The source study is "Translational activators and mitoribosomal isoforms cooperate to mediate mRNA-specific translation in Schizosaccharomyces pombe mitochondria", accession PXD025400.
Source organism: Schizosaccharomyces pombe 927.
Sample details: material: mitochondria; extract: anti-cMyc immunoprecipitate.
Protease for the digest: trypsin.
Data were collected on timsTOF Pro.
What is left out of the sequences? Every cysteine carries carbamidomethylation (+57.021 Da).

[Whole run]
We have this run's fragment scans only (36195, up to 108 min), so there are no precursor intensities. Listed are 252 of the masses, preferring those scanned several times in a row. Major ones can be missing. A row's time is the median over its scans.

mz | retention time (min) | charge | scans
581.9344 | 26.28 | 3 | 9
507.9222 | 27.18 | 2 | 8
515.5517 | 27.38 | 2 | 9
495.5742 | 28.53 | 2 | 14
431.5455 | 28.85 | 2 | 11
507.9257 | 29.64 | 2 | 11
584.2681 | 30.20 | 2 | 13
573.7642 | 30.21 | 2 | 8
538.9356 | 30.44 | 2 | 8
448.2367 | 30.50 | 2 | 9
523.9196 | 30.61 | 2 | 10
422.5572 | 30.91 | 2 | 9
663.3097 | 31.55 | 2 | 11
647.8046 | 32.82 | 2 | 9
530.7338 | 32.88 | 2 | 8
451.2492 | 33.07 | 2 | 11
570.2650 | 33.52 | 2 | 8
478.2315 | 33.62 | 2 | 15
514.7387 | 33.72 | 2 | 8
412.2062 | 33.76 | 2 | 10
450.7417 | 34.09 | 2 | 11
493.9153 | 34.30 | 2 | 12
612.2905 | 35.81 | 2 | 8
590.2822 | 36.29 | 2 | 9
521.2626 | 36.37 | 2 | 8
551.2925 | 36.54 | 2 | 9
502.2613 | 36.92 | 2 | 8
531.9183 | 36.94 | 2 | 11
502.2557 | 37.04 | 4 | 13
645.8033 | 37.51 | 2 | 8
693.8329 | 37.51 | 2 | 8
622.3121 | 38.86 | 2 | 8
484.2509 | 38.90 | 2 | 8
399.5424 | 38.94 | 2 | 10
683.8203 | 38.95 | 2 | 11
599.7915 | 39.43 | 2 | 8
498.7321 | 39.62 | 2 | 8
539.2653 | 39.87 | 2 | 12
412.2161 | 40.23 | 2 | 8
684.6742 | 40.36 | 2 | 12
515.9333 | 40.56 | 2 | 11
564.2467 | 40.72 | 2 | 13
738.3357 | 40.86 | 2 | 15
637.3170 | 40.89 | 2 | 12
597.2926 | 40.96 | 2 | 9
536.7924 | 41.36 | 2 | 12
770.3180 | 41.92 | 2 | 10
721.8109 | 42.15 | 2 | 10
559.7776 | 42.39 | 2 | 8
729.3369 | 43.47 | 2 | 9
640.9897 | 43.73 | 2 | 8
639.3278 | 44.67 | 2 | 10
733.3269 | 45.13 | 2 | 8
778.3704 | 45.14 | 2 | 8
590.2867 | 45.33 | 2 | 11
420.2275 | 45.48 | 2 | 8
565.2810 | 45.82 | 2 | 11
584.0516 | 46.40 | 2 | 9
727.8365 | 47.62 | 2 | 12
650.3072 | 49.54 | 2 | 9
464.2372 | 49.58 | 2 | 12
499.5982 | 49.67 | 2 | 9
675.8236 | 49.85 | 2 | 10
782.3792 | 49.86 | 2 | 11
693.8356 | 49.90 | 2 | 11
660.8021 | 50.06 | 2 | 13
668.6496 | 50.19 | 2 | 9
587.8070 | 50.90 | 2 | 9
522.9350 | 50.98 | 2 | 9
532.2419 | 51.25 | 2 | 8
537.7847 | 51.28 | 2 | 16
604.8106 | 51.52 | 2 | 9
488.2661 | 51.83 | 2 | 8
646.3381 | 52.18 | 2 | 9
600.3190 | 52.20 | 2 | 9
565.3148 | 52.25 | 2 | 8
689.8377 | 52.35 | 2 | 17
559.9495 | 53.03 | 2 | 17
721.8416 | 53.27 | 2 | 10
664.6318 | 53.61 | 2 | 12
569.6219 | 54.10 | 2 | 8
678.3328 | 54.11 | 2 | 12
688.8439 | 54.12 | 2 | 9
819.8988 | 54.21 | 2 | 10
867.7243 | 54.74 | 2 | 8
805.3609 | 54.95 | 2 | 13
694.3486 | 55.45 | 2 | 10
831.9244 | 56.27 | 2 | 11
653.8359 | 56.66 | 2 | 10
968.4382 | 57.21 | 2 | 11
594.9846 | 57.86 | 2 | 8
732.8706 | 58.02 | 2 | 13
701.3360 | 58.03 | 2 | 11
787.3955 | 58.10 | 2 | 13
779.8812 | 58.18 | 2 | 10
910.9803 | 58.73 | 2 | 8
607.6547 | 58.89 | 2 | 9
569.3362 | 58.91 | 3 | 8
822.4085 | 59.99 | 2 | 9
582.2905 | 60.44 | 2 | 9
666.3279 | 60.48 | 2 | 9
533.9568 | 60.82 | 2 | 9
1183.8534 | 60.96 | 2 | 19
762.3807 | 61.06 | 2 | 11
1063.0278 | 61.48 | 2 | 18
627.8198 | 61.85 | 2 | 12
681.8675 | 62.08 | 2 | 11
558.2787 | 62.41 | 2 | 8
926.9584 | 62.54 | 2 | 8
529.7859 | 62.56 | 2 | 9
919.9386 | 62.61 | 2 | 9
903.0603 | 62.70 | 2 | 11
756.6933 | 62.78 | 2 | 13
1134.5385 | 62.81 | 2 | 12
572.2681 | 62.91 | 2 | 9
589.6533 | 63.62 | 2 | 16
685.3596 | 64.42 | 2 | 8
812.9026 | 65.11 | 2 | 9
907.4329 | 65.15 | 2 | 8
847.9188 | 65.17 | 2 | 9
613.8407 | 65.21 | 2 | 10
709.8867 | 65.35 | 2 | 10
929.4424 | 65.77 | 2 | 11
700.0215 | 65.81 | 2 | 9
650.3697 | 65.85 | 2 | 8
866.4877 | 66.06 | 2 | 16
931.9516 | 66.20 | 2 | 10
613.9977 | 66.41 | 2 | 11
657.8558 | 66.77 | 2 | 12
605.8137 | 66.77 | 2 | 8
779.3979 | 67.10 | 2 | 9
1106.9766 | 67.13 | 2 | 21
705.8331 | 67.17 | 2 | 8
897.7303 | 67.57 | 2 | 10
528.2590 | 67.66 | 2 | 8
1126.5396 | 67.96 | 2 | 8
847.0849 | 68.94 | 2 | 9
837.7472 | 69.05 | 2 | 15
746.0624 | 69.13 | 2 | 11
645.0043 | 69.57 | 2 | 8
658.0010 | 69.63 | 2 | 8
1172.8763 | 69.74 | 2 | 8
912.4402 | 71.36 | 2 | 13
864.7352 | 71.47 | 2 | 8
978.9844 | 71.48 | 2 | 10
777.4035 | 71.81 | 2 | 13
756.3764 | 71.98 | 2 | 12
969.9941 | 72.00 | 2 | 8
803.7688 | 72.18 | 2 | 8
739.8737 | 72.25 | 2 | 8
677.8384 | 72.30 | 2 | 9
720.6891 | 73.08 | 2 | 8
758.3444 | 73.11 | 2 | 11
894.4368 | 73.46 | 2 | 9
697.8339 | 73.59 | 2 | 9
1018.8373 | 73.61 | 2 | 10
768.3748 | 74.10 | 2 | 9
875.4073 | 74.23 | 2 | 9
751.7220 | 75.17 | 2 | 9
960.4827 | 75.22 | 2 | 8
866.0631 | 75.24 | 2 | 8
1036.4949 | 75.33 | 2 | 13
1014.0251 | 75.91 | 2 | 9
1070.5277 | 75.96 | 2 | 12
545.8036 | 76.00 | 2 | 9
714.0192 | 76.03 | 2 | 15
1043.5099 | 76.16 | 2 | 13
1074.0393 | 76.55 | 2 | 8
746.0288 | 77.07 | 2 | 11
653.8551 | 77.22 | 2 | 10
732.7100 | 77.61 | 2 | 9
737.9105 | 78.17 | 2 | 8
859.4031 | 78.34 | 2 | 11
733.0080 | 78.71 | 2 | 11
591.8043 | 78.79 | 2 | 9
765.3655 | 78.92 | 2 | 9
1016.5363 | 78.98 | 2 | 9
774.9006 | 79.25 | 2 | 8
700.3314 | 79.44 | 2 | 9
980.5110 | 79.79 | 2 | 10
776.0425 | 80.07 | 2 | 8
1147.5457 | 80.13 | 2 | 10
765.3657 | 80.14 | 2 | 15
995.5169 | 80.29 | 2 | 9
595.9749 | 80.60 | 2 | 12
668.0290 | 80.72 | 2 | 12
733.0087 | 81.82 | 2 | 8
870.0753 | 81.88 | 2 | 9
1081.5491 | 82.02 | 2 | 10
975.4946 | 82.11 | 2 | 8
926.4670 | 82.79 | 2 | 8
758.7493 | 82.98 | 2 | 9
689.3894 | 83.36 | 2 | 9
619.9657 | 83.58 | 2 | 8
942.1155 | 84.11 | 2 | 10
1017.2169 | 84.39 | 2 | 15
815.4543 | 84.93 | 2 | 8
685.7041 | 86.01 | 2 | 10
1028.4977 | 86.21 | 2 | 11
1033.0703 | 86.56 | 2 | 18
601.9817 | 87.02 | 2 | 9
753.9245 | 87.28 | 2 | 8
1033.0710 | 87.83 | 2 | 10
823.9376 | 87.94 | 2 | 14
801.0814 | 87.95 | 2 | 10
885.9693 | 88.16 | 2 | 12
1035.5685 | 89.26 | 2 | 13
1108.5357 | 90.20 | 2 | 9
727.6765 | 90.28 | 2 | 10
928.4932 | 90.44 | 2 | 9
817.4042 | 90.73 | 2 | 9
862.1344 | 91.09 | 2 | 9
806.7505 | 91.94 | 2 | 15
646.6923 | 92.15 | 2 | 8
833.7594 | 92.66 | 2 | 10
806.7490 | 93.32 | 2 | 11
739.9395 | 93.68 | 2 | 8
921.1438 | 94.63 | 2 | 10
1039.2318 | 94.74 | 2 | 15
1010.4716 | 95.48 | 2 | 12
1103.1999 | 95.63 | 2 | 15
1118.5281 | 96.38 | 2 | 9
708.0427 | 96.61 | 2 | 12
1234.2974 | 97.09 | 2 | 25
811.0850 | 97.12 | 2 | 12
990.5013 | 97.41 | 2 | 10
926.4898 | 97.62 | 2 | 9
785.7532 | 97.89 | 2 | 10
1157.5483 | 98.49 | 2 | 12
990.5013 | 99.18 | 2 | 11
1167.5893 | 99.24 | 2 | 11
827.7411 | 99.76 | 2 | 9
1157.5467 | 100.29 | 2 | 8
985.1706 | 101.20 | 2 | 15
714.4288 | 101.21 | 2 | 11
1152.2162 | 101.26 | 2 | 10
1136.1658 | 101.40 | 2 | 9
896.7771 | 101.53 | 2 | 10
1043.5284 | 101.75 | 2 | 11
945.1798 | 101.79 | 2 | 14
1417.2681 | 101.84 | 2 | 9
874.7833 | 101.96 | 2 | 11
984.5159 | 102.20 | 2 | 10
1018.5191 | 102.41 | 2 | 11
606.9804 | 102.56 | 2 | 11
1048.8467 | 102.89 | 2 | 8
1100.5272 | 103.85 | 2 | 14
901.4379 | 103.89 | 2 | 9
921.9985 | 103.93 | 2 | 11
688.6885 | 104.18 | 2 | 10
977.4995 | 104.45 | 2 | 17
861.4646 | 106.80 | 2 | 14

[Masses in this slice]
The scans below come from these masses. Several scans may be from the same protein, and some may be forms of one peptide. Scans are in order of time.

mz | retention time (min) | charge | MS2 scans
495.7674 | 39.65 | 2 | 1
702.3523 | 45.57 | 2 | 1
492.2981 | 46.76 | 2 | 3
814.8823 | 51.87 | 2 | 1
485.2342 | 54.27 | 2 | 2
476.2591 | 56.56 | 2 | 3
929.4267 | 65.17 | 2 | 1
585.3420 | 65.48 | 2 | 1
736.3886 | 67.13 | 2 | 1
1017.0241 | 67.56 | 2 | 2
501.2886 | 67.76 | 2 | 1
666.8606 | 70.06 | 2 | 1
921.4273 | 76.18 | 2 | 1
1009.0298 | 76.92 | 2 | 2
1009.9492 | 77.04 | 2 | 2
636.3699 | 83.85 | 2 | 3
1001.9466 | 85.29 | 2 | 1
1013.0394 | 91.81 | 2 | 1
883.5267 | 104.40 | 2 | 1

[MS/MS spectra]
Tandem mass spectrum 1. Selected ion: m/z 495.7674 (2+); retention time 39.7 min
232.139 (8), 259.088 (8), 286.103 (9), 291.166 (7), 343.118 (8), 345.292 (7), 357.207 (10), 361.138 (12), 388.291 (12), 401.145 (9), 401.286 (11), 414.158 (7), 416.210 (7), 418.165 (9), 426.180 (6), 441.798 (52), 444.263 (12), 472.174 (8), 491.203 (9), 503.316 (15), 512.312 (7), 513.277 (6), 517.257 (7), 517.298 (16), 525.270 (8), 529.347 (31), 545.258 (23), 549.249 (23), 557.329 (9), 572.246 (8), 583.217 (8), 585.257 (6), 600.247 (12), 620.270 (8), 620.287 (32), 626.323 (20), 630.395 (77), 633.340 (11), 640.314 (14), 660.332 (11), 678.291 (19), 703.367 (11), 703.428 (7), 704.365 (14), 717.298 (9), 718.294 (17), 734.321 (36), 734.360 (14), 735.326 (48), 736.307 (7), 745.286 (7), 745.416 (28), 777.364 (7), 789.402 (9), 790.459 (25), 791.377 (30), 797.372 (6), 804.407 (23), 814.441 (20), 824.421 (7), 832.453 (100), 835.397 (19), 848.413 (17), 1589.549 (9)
Assigned peaks:
ion	m/z
b4-H2O	343.118
b4	361.138
y3	401.286
y4-NH3	512.312
y4	529.347
y5	630.395
y6	745.416
y7-H2O	814.441
y7	832.453
Shortlist:
* SASDTQLIR - firm, 99%
Protein: T-complex protein 1 subunit zeta (cct6, O94515)

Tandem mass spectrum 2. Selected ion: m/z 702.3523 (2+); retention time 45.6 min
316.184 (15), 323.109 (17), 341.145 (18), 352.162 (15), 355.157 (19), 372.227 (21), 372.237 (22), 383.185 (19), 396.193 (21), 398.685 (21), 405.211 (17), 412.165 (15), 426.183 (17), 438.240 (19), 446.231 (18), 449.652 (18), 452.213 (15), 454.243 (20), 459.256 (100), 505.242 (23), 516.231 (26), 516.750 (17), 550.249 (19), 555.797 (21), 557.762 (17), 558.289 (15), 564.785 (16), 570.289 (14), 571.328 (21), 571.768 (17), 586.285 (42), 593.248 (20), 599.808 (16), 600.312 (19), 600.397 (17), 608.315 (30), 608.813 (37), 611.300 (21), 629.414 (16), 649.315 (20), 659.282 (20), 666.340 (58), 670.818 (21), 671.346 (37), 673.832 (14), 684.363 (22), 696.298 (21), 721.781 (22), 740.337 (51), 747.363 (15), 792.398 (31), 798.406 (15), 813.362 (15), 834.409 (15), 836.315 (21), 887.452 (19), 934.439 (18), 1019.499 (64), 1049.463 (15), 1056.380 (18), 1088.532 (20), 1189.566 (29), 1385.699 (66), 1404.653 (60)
Assigned peaks:
ion	m/z
b3	316.184
y3	372.227
y4	459.256
b6-H2O	570.289
y11-H2O²⁺	586.285
y6-NH3	684.363
y7-H2O	798.406
y8	887.452
y10	1088.532
y11	1189.566
Shortlist:
* TLTNSADELSPQK - good, 90%
Protein: CRAL-TRIO domain-containing protein C23B6.04c (SPCC23B6.04c, Q9UU99)

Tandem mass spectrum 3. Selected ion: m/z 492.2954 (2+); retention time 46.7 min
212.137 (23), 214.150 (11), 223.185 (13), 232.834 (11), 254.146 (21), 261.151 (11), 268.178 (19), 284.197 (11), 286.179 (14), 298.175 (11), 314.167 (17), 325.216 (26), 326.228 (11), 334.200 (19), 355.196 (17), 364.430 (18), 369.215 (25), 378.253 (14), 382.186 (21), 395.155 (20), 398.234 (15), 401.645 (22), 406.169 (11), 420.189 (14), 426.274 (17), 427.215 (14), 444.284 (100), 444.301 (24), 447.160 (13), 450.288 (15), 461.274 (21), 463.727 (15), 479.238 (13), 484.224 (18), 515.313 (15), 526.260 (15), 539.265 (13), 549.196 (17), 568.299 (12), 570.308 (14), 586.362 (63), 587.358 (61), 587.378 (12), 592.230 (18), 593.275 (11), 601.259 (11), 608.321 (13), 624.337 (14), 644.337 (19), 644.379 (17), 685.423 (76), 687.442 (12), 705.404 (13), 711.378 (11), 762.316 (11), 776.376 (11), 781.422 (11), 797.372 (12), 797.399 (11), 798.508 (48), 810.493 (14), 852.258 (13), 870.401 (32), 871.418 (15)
Assigned peaks:
ion	m/z
int LVA	284.197
int PVT	298.175
int APVT	369.215
b5	398.234
y4-H2O	426.274
y4	444.284
y5	515.313
y6	586.362
y7	685.423
y8	798.508
Shortlist:
* GAGLVAAPVTK - firm, 99%
Protein: Small ribosomal subunit protein uS5 (rps2, O74892)

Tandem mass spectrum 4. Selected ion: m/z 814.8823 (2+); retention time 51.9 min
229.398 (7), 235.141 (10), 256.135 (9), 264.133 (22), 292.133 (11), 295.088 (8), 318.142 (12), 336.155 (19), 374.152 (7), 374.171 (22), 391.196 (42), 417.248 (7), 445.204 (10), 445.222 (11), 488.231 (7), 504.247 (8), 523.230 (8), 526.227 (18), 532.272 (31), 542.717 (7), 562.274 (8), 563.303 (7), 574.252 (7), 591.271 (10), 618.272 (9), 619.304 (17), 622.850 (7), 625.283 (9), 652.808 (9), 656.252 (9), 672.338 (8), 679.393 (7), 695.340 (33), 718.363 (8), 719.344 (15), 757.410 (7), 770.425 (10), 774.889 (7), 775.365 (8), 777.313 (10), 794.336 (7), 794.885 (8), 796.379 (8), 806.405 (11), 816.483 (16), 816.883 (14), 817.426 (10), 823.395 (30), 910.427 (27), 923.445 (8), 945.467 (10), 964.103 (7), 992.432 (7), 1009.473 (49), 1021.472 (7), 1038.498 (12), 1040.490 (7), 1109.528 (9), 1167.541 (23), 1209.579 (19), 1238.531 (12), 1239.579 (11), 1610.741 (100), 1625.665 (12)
Assigned peaks:
ion	m/z
a2	264.133
b2	292.133
b3-NH3	374.171
b3	391.196
y3	417.248
b4-NH3	445.204
y4	532.272
b5-NH3	574.252
b5	591.271
y5	695.340
b6	719.344
y6	823.395
y7	910.427
y8-NH3	1021.472
y8	1038.498
y9	1167.541
Shortlist:
* QYVAEQSQYDLER - firm, 99%
Protein: Uncharacterized protein C14G10.02 (SPCC14G10.02, O74415)

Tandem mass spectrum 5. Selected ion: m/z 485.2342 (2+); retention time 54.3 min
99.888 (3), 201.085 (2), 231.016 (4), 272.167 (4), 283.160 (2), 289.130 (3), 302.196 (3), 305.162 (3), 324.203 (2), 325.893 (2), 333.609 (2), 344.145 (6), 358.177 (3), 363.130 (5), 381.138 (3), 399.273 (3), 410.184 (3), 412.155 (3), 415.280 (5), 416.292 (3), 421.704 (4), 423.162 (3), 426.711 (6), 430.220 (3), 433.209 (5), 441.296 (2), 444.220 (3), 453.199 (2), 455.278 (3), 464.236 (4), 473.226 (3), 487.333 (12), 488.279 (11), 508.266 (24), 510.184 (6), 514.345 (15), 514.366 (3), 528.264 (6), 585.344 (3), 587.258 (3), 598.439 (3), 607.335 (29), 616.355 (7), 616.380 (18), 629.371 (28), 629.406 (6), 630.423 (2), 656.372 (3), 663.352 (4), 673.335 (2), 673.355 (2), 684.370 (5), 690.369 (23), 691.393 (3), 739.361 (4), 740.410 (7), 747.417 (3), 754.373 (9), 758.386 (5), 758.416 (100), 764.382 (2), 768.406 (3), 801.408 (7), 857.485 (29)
Assigned peaks:
ion	m/z
y2-NH3	305.162
b3	363.130
y6-NH3²⁺	433.209
y3	508.266
y4	607.335
y5-CH4SO	690.369
y5	754.373
Shortlist:
* SQM[Oxidation]VWFR - firm, 98%
Protein: Probable N-acetylglucosaminyl-phosphatidylinositol de-N-acetylase (gpi12, Q9HDW9)

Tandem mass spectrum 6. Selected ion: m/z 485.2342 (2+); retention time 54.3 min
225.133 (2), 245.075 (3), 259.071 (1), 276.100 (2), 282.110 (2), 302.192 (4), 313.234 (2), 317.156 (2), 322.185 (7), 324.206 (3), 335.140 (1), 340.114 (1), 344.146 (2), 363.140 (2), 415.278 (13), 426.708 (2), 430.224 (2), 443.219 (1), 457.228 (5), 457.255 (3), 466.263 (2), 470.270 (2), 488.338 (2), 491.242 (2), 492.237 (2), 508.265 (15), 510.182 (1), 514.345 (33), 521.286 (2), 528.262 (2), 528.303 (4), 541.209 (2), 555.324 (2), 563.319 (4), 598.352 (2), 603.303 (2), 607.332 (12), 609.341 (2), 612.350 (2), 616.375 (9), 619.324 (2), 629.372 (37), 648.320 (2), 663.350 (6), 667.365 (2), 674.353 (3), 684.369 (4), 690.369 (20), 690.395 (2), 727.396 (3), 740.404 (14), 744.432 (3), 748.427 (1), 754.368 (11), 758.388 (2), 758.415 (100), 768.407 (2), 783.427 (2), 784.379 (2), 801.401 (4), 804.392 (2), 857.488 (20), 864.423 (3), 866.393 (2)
The same precursor as scan 5 and at about the same time. Recurring here: that scan's y3, y4 and y5.
Assigned peaks:
ion	m/z
y2	322.185
a3	335.140
y3-NH3	491.242
y3	508.265
y4	607.332
y5-CH4SO	690.369
y5	754.368
Shortlist:
* SQM[Oxidation]VWFR - good, 90%
Protein: Probable N-acetylglucosaminyl-phosphatidylinositol de-N-acetylase (gpi12, Q9HDW9)

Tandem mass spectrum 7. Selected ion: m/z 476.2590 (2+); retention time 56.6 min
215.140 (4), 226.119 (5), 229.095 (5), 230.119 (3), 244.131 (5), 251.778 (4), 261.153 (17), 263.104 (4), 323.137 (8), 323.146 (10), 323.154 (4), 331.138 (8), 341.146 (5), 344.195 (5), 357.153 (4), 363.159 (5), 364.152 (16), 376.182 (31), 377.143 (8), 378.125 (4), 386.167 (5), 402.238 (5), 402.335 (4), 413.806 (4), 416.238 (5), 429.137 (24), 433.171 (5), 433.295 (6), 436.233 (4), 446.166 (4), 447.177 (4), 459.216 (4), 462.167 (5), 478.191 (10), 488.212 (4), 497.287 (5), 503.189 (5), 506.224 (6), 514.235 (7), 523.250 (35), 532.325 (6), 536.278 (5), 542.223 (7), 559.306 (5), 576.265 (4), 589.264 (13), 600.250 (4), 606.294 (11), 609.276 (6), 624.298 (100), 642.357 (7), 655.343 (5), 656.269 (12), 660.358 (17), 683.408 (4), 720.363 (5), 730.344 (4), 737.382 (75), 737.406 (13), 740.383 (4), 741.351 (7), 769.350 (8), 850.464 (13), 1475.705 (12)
Assigned peaks:
ion	m/z
b2	215.140
y2-NH3	244.131
y2	261.153
int FD	263.104
int TFD	364.152
y3	376.182
int FDN	377.143
int TFDN	478.191
y4-NH3	506.224
y4	523.250
y5	624.298
y6	737.382
y7	850.464
Shortlist:
* TLITFDNK - firm, 99%
Protein: Probable N-acetylglucosaminyl-phosphatidylinositol de-N-acetylase (gpi12, Q9HDW9)

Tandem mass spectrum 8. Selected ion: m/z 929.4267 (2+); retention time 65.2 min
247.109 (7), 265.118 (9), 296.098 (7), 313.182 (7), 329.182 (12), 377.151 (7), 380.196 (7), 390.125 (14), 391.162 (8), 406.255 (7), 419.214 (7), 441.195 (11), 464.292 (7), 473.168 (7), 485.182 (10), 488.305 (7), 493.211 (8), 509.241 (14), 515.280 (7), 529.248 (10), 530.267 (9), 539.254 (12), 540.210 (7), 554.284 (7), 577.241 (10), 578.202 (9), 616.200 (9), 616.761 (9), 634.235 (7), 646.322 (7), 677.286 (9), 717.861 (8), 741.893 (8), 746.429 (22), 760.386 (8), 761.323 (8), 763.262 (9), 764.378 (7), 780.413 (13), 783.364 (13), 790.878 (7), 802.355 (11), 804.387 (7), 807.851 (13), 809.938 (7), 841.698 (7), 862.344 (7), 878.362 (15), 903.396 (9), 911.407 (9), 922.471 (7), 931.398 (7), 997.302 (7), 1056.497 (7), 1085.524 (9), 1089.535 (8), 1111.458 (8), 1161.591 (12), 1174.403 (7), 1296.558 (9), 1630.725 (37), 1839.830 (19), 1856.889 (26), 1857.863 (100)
Assigned peaks:
ion	m/z
b3	329.182
y4	488.305
y6	780.413
b7	802.355
b8	931.398
y8	1056.497
y10-NH3	1296.558
y13	1630.725
Shortlist:
* NLTSEQEEM[Oxidation]YEEVLK - good, 90%
Protein: CRAL-TRIO domain-containing protein C23B6.04c (SPCC23B6.04c, Q9UU99)

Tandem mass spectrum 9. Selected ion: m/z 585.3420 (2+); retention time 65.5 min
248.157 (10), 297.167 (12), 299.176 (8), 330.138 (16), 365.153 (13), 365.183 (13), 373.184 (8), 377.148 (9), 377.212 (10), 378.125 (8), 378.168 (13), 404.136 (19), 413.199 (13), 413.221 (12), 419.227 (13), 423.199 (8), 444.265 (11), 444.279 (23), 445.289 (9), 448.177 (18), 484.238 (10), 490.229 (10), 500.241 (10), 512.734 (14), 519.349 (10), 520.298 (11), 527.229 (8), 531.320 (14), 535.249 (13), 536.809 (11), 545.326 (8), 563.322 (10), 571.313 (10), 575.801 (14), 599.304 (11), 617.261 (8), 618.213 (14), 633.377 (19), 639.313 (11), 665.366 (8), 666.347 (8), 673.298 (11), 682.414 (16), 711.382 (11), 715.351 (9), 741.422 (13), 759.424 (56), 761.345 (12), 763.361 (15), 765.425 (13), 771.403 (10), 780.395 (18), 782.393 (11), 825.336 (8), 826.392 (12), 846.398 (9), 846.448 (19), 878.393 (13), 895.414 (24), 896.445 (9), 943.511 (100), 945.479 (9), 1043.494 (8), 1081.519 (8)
Assigned peaks:
ion	m/z
y2	248.157
int PSLD	413.199
y4	444.279
y5	531.320
y7-H2O	741.422
y7	759.424
y8	846.448
y9	943.511
Shortlist:
* LLPSLDSPVTK - firm, 99%
Protein: E3 ubiquitin-protein ligase ubr1 (ubr1, O60152)

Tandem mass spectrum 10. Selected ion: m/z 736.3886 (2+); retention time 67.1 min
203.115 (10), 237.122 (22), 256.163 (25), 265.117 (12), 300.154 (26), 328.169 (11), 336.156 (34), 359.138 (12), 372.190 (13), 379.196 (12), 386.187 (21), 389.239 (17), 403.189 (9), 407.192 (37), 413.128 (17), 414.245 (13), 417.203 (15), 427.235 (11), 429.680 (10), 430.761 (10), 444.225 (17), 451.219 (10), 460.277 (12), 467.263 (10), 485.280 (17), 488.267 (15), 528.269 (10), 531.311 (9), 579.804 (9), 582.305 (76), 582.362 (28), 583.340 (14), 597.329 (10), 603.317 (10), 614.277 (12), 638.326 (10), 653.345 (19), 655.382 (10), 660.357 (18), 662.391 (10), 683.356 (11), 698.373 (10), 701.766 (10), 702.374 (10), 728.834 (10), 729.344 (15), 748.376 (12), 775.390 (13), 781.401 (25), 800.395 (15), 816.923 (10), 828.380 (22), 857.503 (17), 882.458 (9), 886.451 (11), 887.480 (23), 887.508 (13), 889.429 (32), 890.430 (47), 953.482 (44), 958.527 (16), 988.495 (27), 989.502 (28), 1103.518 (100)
Assigned peaks:
ion	m/z
b3	256.163
int ALD	300.154
y7-H2O²⁺	379.196
y3	389.239
y4	460.277
y5	531.311
b6	583.340
y6	660.357
y7	775.390
y8	889.429
y9	988.495
y9+i	989.502
y10	1103.518
Shortlist:
* AIALDVNDEAALEK - firm, 99%
Protein: Saccharopine dehydrogenase [NADP(+), L-glutamate-forming] (lys9, O59711)

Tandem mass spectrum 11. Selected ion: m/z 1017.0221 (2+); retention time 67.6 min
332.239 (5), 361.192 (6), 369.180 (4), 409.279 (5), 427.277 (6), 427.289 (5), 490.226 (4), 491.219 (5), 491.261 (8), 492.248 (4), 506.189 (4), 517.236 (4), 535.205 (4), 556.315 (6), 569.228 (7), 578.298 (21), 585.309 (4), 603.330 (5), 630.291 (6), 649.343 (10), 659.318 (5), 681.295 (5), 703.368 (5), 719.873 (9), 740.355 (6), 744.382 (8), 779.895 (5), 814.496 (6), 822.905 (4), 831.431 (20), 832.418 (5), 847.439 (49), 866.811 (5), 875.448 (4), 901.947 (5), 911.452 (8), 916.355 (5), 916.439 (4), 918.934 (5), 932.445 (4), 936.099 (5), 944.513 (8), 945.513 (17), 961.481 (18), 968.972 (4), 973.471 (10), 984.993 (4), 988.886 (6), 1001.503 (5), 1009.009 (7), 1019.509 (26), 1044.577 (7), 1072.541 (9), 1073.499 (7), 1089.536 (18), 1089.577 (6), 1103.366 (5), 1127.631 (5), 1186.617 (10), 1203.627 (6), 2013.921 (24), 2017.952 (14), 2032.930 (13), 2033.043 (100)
Assigned peaks:
ion	m/z
b4-H2O	409.279
b4	427.289
int LTEM[Oxidation]	491.219
y4	491.261
int TEM[Oxidation]Q	506.189
y5	578.298
int PTASCI	630.291
y6	649.343
b6	703.368
b7	831.431
y8	847.439
y16-H2O²⁺	901.947
b8	944.513
y9	961.481
y10	1089.536
b10	1186.617
precursor	2033.043
Shortlist:
* VLLTEM[Oxidation]QIQNPTASCIAK - firm, 99%
Protein: T-complex protein 1 subunit zeta (cct6, O94515)

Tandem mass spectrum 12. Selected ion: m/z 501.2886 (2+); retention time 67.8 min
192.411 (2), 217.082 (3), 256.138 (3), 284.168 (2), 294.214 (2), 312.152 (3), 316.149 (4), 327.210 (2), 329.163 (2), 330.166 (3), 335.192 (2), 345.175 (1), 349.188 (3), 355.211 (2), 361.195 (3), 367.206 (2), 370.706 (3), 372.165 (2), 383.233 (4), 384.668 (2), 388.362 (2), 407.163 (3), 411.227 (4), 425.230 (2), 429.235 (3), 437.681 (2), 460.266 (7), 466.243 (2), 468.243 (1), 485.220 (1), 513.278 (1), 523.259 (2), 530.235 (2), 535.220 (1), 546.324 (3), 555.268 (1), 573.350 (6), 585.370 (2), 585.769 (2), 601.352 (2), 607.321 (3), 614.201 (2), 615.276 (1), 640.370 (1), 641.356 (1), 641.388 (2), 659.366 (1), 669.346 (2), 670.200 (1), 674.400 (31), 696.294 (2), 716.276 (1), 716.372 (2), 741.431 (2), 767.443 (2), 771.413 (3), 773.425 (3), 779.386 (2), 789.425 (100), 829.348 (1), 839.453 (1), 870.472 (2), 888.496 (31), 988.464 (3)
Assigned peaks:
ion	m/z
int DT	217.082
int VDT	316.149
int DTL	330.166
y2	361.195
b4-H2O	411.227
b4	429.235
y3	460.266
y4	573.350
b6	641.388
y5	674.400
y6-H2O	771.413
y6	789.425
y7	888.496
Shortlist:
* IVDTLVWR - firm, 99%
Protein: CRAL-TRIO domain-containing protein C23B6.04c (SPCC23B6.04c, Q9UU99)

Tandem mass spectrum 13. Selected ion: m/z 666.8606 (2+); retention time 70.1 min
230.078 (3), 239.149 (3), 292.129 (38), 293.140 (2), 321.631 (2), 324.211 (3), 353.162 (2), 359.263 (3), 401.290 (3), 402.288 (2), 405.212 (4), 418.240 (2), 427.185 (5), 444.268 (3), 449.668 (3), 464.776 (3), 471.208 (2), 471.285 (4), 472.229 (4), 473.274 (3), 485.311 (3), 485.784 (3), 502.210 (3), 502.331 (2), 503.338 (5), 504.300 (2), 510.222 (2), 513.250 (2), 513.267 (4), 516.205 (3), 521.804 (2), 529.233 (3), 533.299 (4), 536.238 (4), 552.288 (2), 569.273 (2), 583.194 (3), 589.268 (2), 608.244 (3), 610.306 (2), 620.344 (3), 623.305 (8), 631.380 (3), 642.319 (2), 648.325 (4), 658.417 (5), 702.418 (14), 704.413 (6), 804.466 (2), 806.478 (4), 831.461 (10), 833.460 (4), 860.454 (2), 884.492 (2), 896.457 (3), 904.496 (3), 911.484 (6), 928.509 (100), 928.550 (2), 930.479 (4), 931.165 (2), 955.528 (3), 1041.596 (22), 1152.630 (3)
Assigned peaks:
ion	m/z
b2	292.129
y3	401.290
b3	405.212
int PEAE	427.185
y4-NH3	485.311
y4	502.331
y5	631.380
y6	702.418
y7	831.461
y8-NH3	911.484
y8	928.509
y9	1041.596
y10-NH3	1152.630
Shortlist:
* YQIPEAETIIR - firm, 99%
Protein: Saccharopine dehydrogenase [NADP(+), L-glutamate-forming] (lys9, O59711)

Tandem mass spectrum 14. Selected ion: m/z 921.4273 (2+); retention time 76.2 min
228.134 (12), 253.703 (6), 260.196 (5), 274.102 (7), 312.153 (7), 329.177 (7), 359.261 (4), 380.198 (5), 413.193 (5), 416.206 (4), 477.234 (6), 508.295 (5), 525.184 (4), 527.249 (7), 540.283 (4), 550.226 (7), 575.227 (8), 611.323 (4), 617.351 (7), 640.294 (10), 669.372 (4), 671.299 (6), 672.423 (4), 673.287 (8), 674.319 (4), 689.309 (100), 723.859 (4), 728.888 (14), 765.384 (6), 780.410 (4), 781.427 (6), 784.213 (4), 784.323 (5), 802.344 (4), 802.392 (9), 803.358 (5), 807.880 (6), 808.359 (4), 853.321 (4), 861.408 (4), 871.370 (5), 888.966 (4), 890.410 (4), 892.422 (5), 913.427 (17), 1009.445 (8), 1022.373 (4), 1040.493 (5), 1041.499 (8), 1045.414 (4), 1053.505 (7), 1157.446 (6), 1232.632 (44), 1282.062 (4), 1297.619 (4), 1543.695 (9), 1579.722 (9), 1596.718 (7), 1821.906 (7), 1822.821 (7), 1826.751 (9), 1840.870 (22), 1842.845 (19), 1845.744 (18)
Relative to scan 8, this peptide measures about 16.00 Da lighter. Shared peaks include that scan's b3, b7 and y6. Shifted by that mass: scan 8's y8 to 1040.493.
Assigned peaks:
ion	m/z
b2	228.134
y2	260.196
b3-NH3	312.153
b3	329.177
y3	359.261
b4	416.206
b5-H2O	527.249
y5	617.351
y10-H2O²⁺	640.294
y6	780.410
b7	802.344
y8	1040.493
b9-NH3	1045.414
y10	1297.619
y13-H2O	1596.718
Shortlist:
* NLTSEQEEMYEEVLK - firm, 99%
Protein: CRAL-TRIO domain-containing protein C23B6.04c (SPCC23B6.04c, Q9UU99)

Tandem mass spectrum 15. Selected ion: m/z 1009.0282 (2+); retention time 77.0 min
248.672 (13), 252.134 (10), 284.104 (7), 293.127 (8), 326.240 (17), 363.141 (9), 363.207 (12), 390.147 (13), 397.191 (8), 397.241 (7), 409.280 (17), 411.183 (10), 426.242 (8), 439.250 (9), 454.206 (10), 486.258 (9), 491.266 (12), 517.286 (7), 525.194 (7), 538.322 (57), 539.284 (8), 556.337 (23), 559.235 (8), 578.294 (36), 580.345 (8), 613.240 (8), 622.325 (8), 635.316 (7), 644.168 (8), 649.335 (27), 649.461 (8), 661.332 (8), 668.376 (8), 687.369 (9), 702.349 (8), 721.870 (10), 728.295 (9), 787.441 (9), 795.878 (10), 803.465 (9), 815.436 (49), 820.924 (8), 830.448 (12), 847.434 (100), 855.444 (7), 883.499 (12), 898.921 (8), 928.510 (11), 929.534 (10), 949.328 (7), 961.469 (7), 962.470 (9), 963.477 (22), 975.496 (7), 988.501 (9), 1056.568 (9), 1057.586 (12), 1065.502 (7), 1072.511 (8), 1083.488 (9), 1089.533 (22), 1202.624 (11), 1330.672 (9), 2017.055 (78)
Compared with scan 11, the neutral mass is about 15.99 Da lighter. Recurring here: scan 11's y4, y5, y6, y8, y9 and y10. Moved by the same mass: that scan's b6 to 687.369, b7 to 815.436, b8 to 928.510.
Assigned peaks:
ion	m/z
b3	326.240
b4-H2O	409.280
y4	491.266
b5-H2O	538.322
b5	556.337
y5	578.294
y6	649.335
b6	687.369
y14²⁺	795.878
b7	815.436
y8	847.434
b8	928.510
y9	961.469
y9+i	962.470
b9	1056.568
y10-NH3	1072.511
y10	1089.533
y11	1202.624
y12	1330.672
Shortlist:
* VLLTEMQIQNPTASCIAK - firm, 99%
Protein: T-complex protein 1 subunit zeta (cct6, O94515)

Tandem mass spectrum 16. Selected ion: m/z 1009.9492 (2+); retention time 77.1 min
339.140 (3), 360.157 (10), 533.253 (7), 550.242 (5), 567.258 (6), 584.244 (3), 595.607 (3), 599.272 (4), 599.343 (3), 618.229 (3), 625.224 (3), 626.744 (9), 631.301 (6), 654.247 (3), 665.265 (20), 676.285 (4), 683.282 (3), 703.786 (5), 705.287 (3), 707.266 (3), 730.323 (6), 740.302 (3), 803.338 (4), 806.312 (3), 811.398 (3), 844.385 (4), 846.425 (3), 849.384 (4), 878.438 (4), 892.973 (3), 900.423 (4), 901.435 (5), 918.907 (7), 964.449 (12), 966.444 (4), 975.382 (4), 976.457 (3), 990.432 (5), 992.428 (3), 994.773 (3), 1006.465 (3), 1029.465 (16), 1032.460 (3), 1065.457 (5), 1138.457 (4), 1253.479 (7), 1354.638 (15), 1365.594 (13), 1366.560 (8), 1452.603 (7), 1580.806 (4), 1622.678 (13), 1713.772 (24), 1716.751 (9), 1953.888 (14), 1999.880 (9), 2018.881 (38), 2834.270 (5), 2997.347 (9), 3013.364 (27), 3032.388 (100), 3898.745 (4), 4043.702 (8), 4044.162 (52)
Assigned peaks:
ion	m/z
b5	550.242
y4	567.258
b6	665.265
y5	730.323
y7	900.423
b9	990.432
y8	1029.465
y11	1354.638
y14	1713.772
Shortlist:
* TGM[Oxidation]PFDPEVEGIYDNYR - good, 90%
Protein: T-complex protein 1 subunit zeta (cct6, O94515)

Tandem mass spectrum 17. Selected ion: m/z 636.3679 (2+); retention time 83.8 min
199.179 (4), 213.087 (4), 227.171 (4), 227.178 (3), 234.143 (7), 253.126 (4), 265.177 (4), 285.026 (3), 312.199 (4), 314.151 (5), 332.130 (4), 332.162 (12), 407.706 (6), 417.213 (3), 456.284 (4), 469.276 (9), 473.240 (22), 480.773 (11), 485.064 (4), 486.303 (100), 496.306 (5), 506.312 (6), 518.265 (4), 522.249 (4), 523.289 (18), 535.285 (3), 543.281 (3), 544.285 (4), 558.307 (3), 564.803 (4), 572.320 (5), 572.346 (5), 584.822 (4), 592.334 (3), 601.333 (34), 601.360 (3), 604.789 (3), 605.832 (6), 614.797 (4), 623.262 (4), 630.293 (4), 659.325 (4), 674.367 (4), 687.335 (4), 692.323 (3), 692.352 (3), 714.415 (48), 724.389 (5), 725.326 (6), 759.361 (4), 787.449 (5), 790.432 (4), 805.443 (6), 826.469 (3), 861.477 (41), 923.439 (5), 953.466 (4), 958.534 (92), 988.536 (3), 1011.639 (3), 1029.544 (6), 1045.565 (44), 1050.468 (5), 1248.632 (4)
Assigned peaks:
ion	m/z
a2	199.179
int DP	213.087
b2	227.178
int SPF-H2O	314.151
int SPF	332.162
y4-NH3	469.276
int PFID	473.240
y4	486.303
y9²⁺	523.289
y5	601.333
y6	714.415
y7	861.477
y8	958.534
y9	1045.565
Shortlist:
* LISPFIDPITR - firm, 99%
Protein: CRAL-TRIO domain-containing protein C23B6.04c (SPCC23B6.04c, Q9UU99)

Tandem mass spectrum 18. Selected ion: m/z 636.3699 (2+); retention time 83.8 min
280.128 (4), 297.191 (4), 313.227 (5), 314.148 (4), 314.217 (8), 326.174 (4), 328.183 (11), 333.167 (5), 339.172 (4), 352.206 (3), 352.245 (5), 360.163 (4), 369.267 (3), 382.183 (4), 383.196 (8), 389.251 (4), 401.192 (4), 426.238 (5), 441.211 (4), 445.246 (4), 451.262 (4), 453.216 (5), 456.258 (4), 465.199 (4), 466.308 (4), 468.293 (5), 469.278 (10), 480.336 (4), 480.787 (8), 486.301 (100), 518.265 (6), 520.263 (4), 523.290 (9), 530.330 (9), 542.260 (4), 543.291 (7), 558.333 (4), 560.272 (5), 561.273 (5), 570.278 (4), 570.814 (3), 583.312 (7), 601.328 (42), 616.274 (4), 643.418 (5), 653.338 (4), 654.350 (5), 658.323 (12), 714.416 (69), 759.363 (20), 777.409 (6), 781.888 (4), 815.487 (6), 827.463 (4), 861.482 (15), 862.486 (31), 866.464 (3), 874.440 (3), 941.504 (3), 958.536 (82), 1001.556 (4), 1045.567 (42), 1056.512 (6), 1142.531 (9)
The same precursor as scan 17 and at about the same time. Recurring here: scan 17's y4, y5, y6, y7, y8, y9 and y9²⁺.
Assigned peaks:
ion	m/z
int IDP	326.174
y3	389.251
int ISPF	445.246
y4-H2O	468.293
y4-NH3	469.278
y4	486.301
y9²⁺	523.290
a5	530.330
b5	558.333
y5	601.328
y6	714.416
y7	861.482
y8-NH3	941.504
y8	958.536
y9	1045.567
Shortlist:
* LISPFIDPITR - firm, 99%
Protein: CRAL-TRIO domain-containing protein C23B6.04c (SPCC23B6.04c, Q9UU99)

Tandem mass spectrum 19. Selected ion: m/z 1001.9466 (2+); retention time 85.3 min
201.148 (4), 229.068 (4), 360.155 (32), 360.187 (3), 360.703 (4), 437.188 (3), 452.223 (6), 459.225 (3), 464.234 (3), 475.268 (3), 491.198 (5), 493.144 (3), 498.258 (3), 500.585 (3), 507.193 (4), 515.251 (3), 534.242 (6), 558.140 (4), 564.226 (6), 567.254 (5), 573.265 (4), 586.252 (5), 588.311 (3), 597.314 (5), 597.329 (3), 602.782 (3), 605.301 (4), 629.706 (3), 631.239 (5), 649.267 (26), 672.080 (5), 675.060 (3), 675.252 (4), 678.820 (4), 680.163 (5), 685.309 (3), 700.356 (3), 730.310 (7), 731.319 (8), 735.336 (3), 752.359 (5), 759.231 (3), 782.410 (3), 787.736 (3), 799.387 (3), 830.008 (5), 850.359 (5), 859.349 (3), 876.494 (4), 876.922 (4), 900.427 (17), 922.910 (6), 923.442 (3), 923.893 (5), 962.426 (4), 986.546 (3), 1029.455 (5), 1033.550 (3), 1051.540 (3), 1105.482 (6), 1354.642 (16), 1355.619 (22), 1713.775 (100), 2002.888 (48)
Compared with scan 16, the neutral mass is about 16.01 Da lighter. Recurring here: scan 16's y4, y5, y7, y8, y11 and y14. Shifted by that mass: scan 16's b5 to 534.242, b6 to 649.267.
Assigned peaks:
ion	m/z
int PFD	360.155
y3	452.223
int MPFD	491.198
b5	534.242
y4	567.254
int PFDPE	586.252
b6	649.267
y5	730.310
y12²⁺	735.336
y7	900.427
y15²⁺	922.910
y8	1029.455
y11	1354.642
y14	1713.775
precursor	2002.888
Shortlist:
* TGMPFDPEVEGIYDNYR - firm, 99%
Protein: T-complex protein 1 subunit zeta (cct6, O94515)

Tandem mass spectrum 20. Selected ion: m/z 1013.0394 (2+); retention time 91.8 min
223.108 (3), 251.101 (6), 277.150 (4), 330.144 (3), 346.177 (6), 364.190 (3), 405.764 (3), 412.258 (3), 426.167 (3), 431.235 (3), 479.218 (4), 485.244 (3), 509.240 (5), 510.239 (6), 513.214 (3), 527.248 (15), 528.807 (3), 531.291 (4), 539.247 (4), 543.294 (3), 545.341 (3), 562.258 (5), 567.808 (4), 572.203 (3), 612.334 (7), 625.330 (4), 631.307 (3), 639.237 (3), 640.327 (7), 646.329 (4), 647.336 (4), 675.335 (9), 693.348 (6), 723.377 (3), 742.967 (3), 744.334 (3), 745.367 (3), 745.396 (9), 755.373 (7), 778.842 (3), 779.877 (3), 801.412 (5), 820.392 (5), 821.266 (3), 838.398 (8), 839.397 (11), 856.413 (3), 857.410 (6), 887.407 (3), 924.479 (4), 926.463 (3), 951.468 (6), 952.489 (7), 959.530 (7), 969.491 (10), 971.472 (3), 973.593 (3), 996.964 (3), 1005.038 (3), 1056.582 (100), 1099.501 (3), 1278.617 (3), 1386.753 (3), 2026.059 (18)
Assigned peaks:
ion	m/z
int SY-CO	223.108
int SY	251.101
b2	277.150
b3-H2O	346.177
b3	364.190
y4	431.235
int SYLD	479.218
b4-H2O	509.240
b4	527.248
b5	640.327
y6	646.329
y7	745.396
b6	755.373
b7-H2O	838.398
b7	856.413
b8-H2O	951.468
y9	959.530
b8	969.491
y10	1056.582
Shortlist:
* YISYLDTIPTLVQSQAGR - firm, 99%
Protein: Probable N-acetylglucosaminyl-phosphatidylinositol de-N-acetylase (gpi12, Q9HDW9)

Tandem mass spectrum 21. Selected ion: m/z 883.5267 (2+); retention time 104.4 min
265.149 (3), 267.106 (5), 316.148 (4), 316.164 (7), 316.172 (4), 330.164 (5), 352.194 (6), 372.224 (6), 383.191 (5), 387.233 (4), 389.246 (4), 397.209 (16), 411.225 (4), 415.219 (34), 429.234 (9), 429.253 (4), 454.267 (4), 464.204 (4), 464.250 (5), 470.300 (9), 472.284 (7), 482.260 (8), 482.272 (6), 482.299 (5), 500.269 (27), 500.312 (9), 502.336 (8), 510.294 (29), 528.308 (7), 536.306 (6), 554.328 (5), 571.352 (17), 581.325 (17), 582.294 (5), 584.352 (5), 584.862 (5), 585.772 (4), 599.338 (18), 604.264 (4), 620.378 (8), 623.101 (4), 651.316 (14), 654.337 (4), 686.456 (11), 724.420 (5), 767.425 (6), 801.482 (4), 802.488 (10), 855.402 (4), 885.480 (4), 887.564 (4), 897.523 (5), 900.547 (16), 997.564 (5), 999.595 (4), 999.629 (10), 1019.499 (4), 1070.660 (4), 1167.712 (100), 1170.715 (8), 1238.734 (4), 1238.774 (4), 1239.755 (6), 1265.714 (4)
Assigned peaks:
ion	m/z
int VES	316.148
int ESL	330.164
y3-NH3	372.224
y3	389.246
b4-H2O	397.209
b4	415.219
int VESL	429.234
int PAVVD	482.260
y9²⁺	500.312
y4	502.336
b5-H2O	510.294
b5	528.308
b6-H2O	581.325
y11²⁺	584.352
b6	599.338
y6	686.456
b8	767.425
y7	801.482
y8	900.547
y9	999.629
y10	1070.660
y11	1167.712
y12	1238.734
Shortlist:
* VVESLAPAVVDAILTIR - firm, 99%
Protein: T-complex protein 1 subunit zeta (cct6, O94515)

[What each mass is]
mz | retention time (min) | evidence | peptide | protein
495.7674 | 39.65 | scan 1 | SASDTQLIR | cct6
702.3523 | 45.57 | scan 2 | TLTNSADELSPQK | SPCC23B6.04c
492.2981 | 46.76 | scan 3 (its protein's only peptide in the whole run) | GAGLVAAPVTK | rps2 (rests on one peptide)
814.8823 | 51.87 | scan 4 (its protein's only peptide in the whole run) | QYVAEQSQYDLER | SPCC14G10.02 (rests on one peptide)
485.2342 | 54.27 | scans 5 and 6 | SQM[Oxidation]VWFR | gpi12
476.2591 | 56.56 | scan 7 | TLITFDNK | gpi12
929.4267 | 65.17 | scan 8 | NLTSEQEEM[Oxidation]YEEVLK | SPCC23B6.04c
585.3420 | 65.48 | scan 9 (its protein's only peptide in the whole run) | LLPSLDSPVTK | ubr1 (rests on one peptide)
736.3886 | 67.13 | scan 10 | AIALDVNDEAALEK | lys9
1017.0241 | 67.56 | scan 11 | VLLTEM[Oxidation]QIQNPTASCIAK | cct6
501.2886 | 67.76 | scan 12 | IVDTLVWR | SPCC23B6.04c
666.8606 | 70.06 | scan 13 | YQIPEAETIIR | lys9
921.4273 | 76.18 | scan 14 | NLTSEQEEMYEEVLK | SPCC23B6.04c
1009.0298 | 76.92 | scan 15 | VLLTEMQIQNPTASCIAK | cct6
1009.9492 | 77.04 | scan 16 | TGM[Oxidation]PFDPEVEGIYDNYR | cct6
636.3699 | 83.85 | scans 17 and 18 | LISPFIDPITR | SPCC23B6.04c
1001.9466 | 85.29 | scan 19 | TGMPFDPEVEGIYDNYR | cct6
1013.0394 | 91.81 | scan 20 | YISYLDTIPTLVQSQAGR | gpi12
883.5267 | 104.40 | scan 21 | VVESLAPAVVDAILTIR | cct6

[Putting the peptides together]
- Scans 1, 11, 15, 16, 19 and 21: 4 peptides of T-complex protein 1 subunit zeta (cct6, O94515). These scans cover residues 60-77, 162-178, 198-206 and 483-499 of its 535 residues.
- Scans 2, 8, 12, 14, 17 and 18: 4 peptides of CRAL-TRIO domain-containing protein C23B6.04c (SPCC23B6.04c, Q9UU99). These scans cover residues 591-605, 656-663, 788-798 and 905-917 of its 1008 residues.
- Scans 5, 6, 7 and 20: 3 peptides of Probable N-acetylglucosaminyl-phosphatidylinositol de-N-acetylase (gpi12, Q9HDW9). These scans cover residues 134-141, 180-197 and 223-229 of its 248 residues.
- Scans 10 and 13: 2 peptides of Saccharopine dehydrogenase [NADP(+), L-glutamate-forming] (lys9, O59711). These scans cover residues 50-63 and 232-242 of its 450 residues.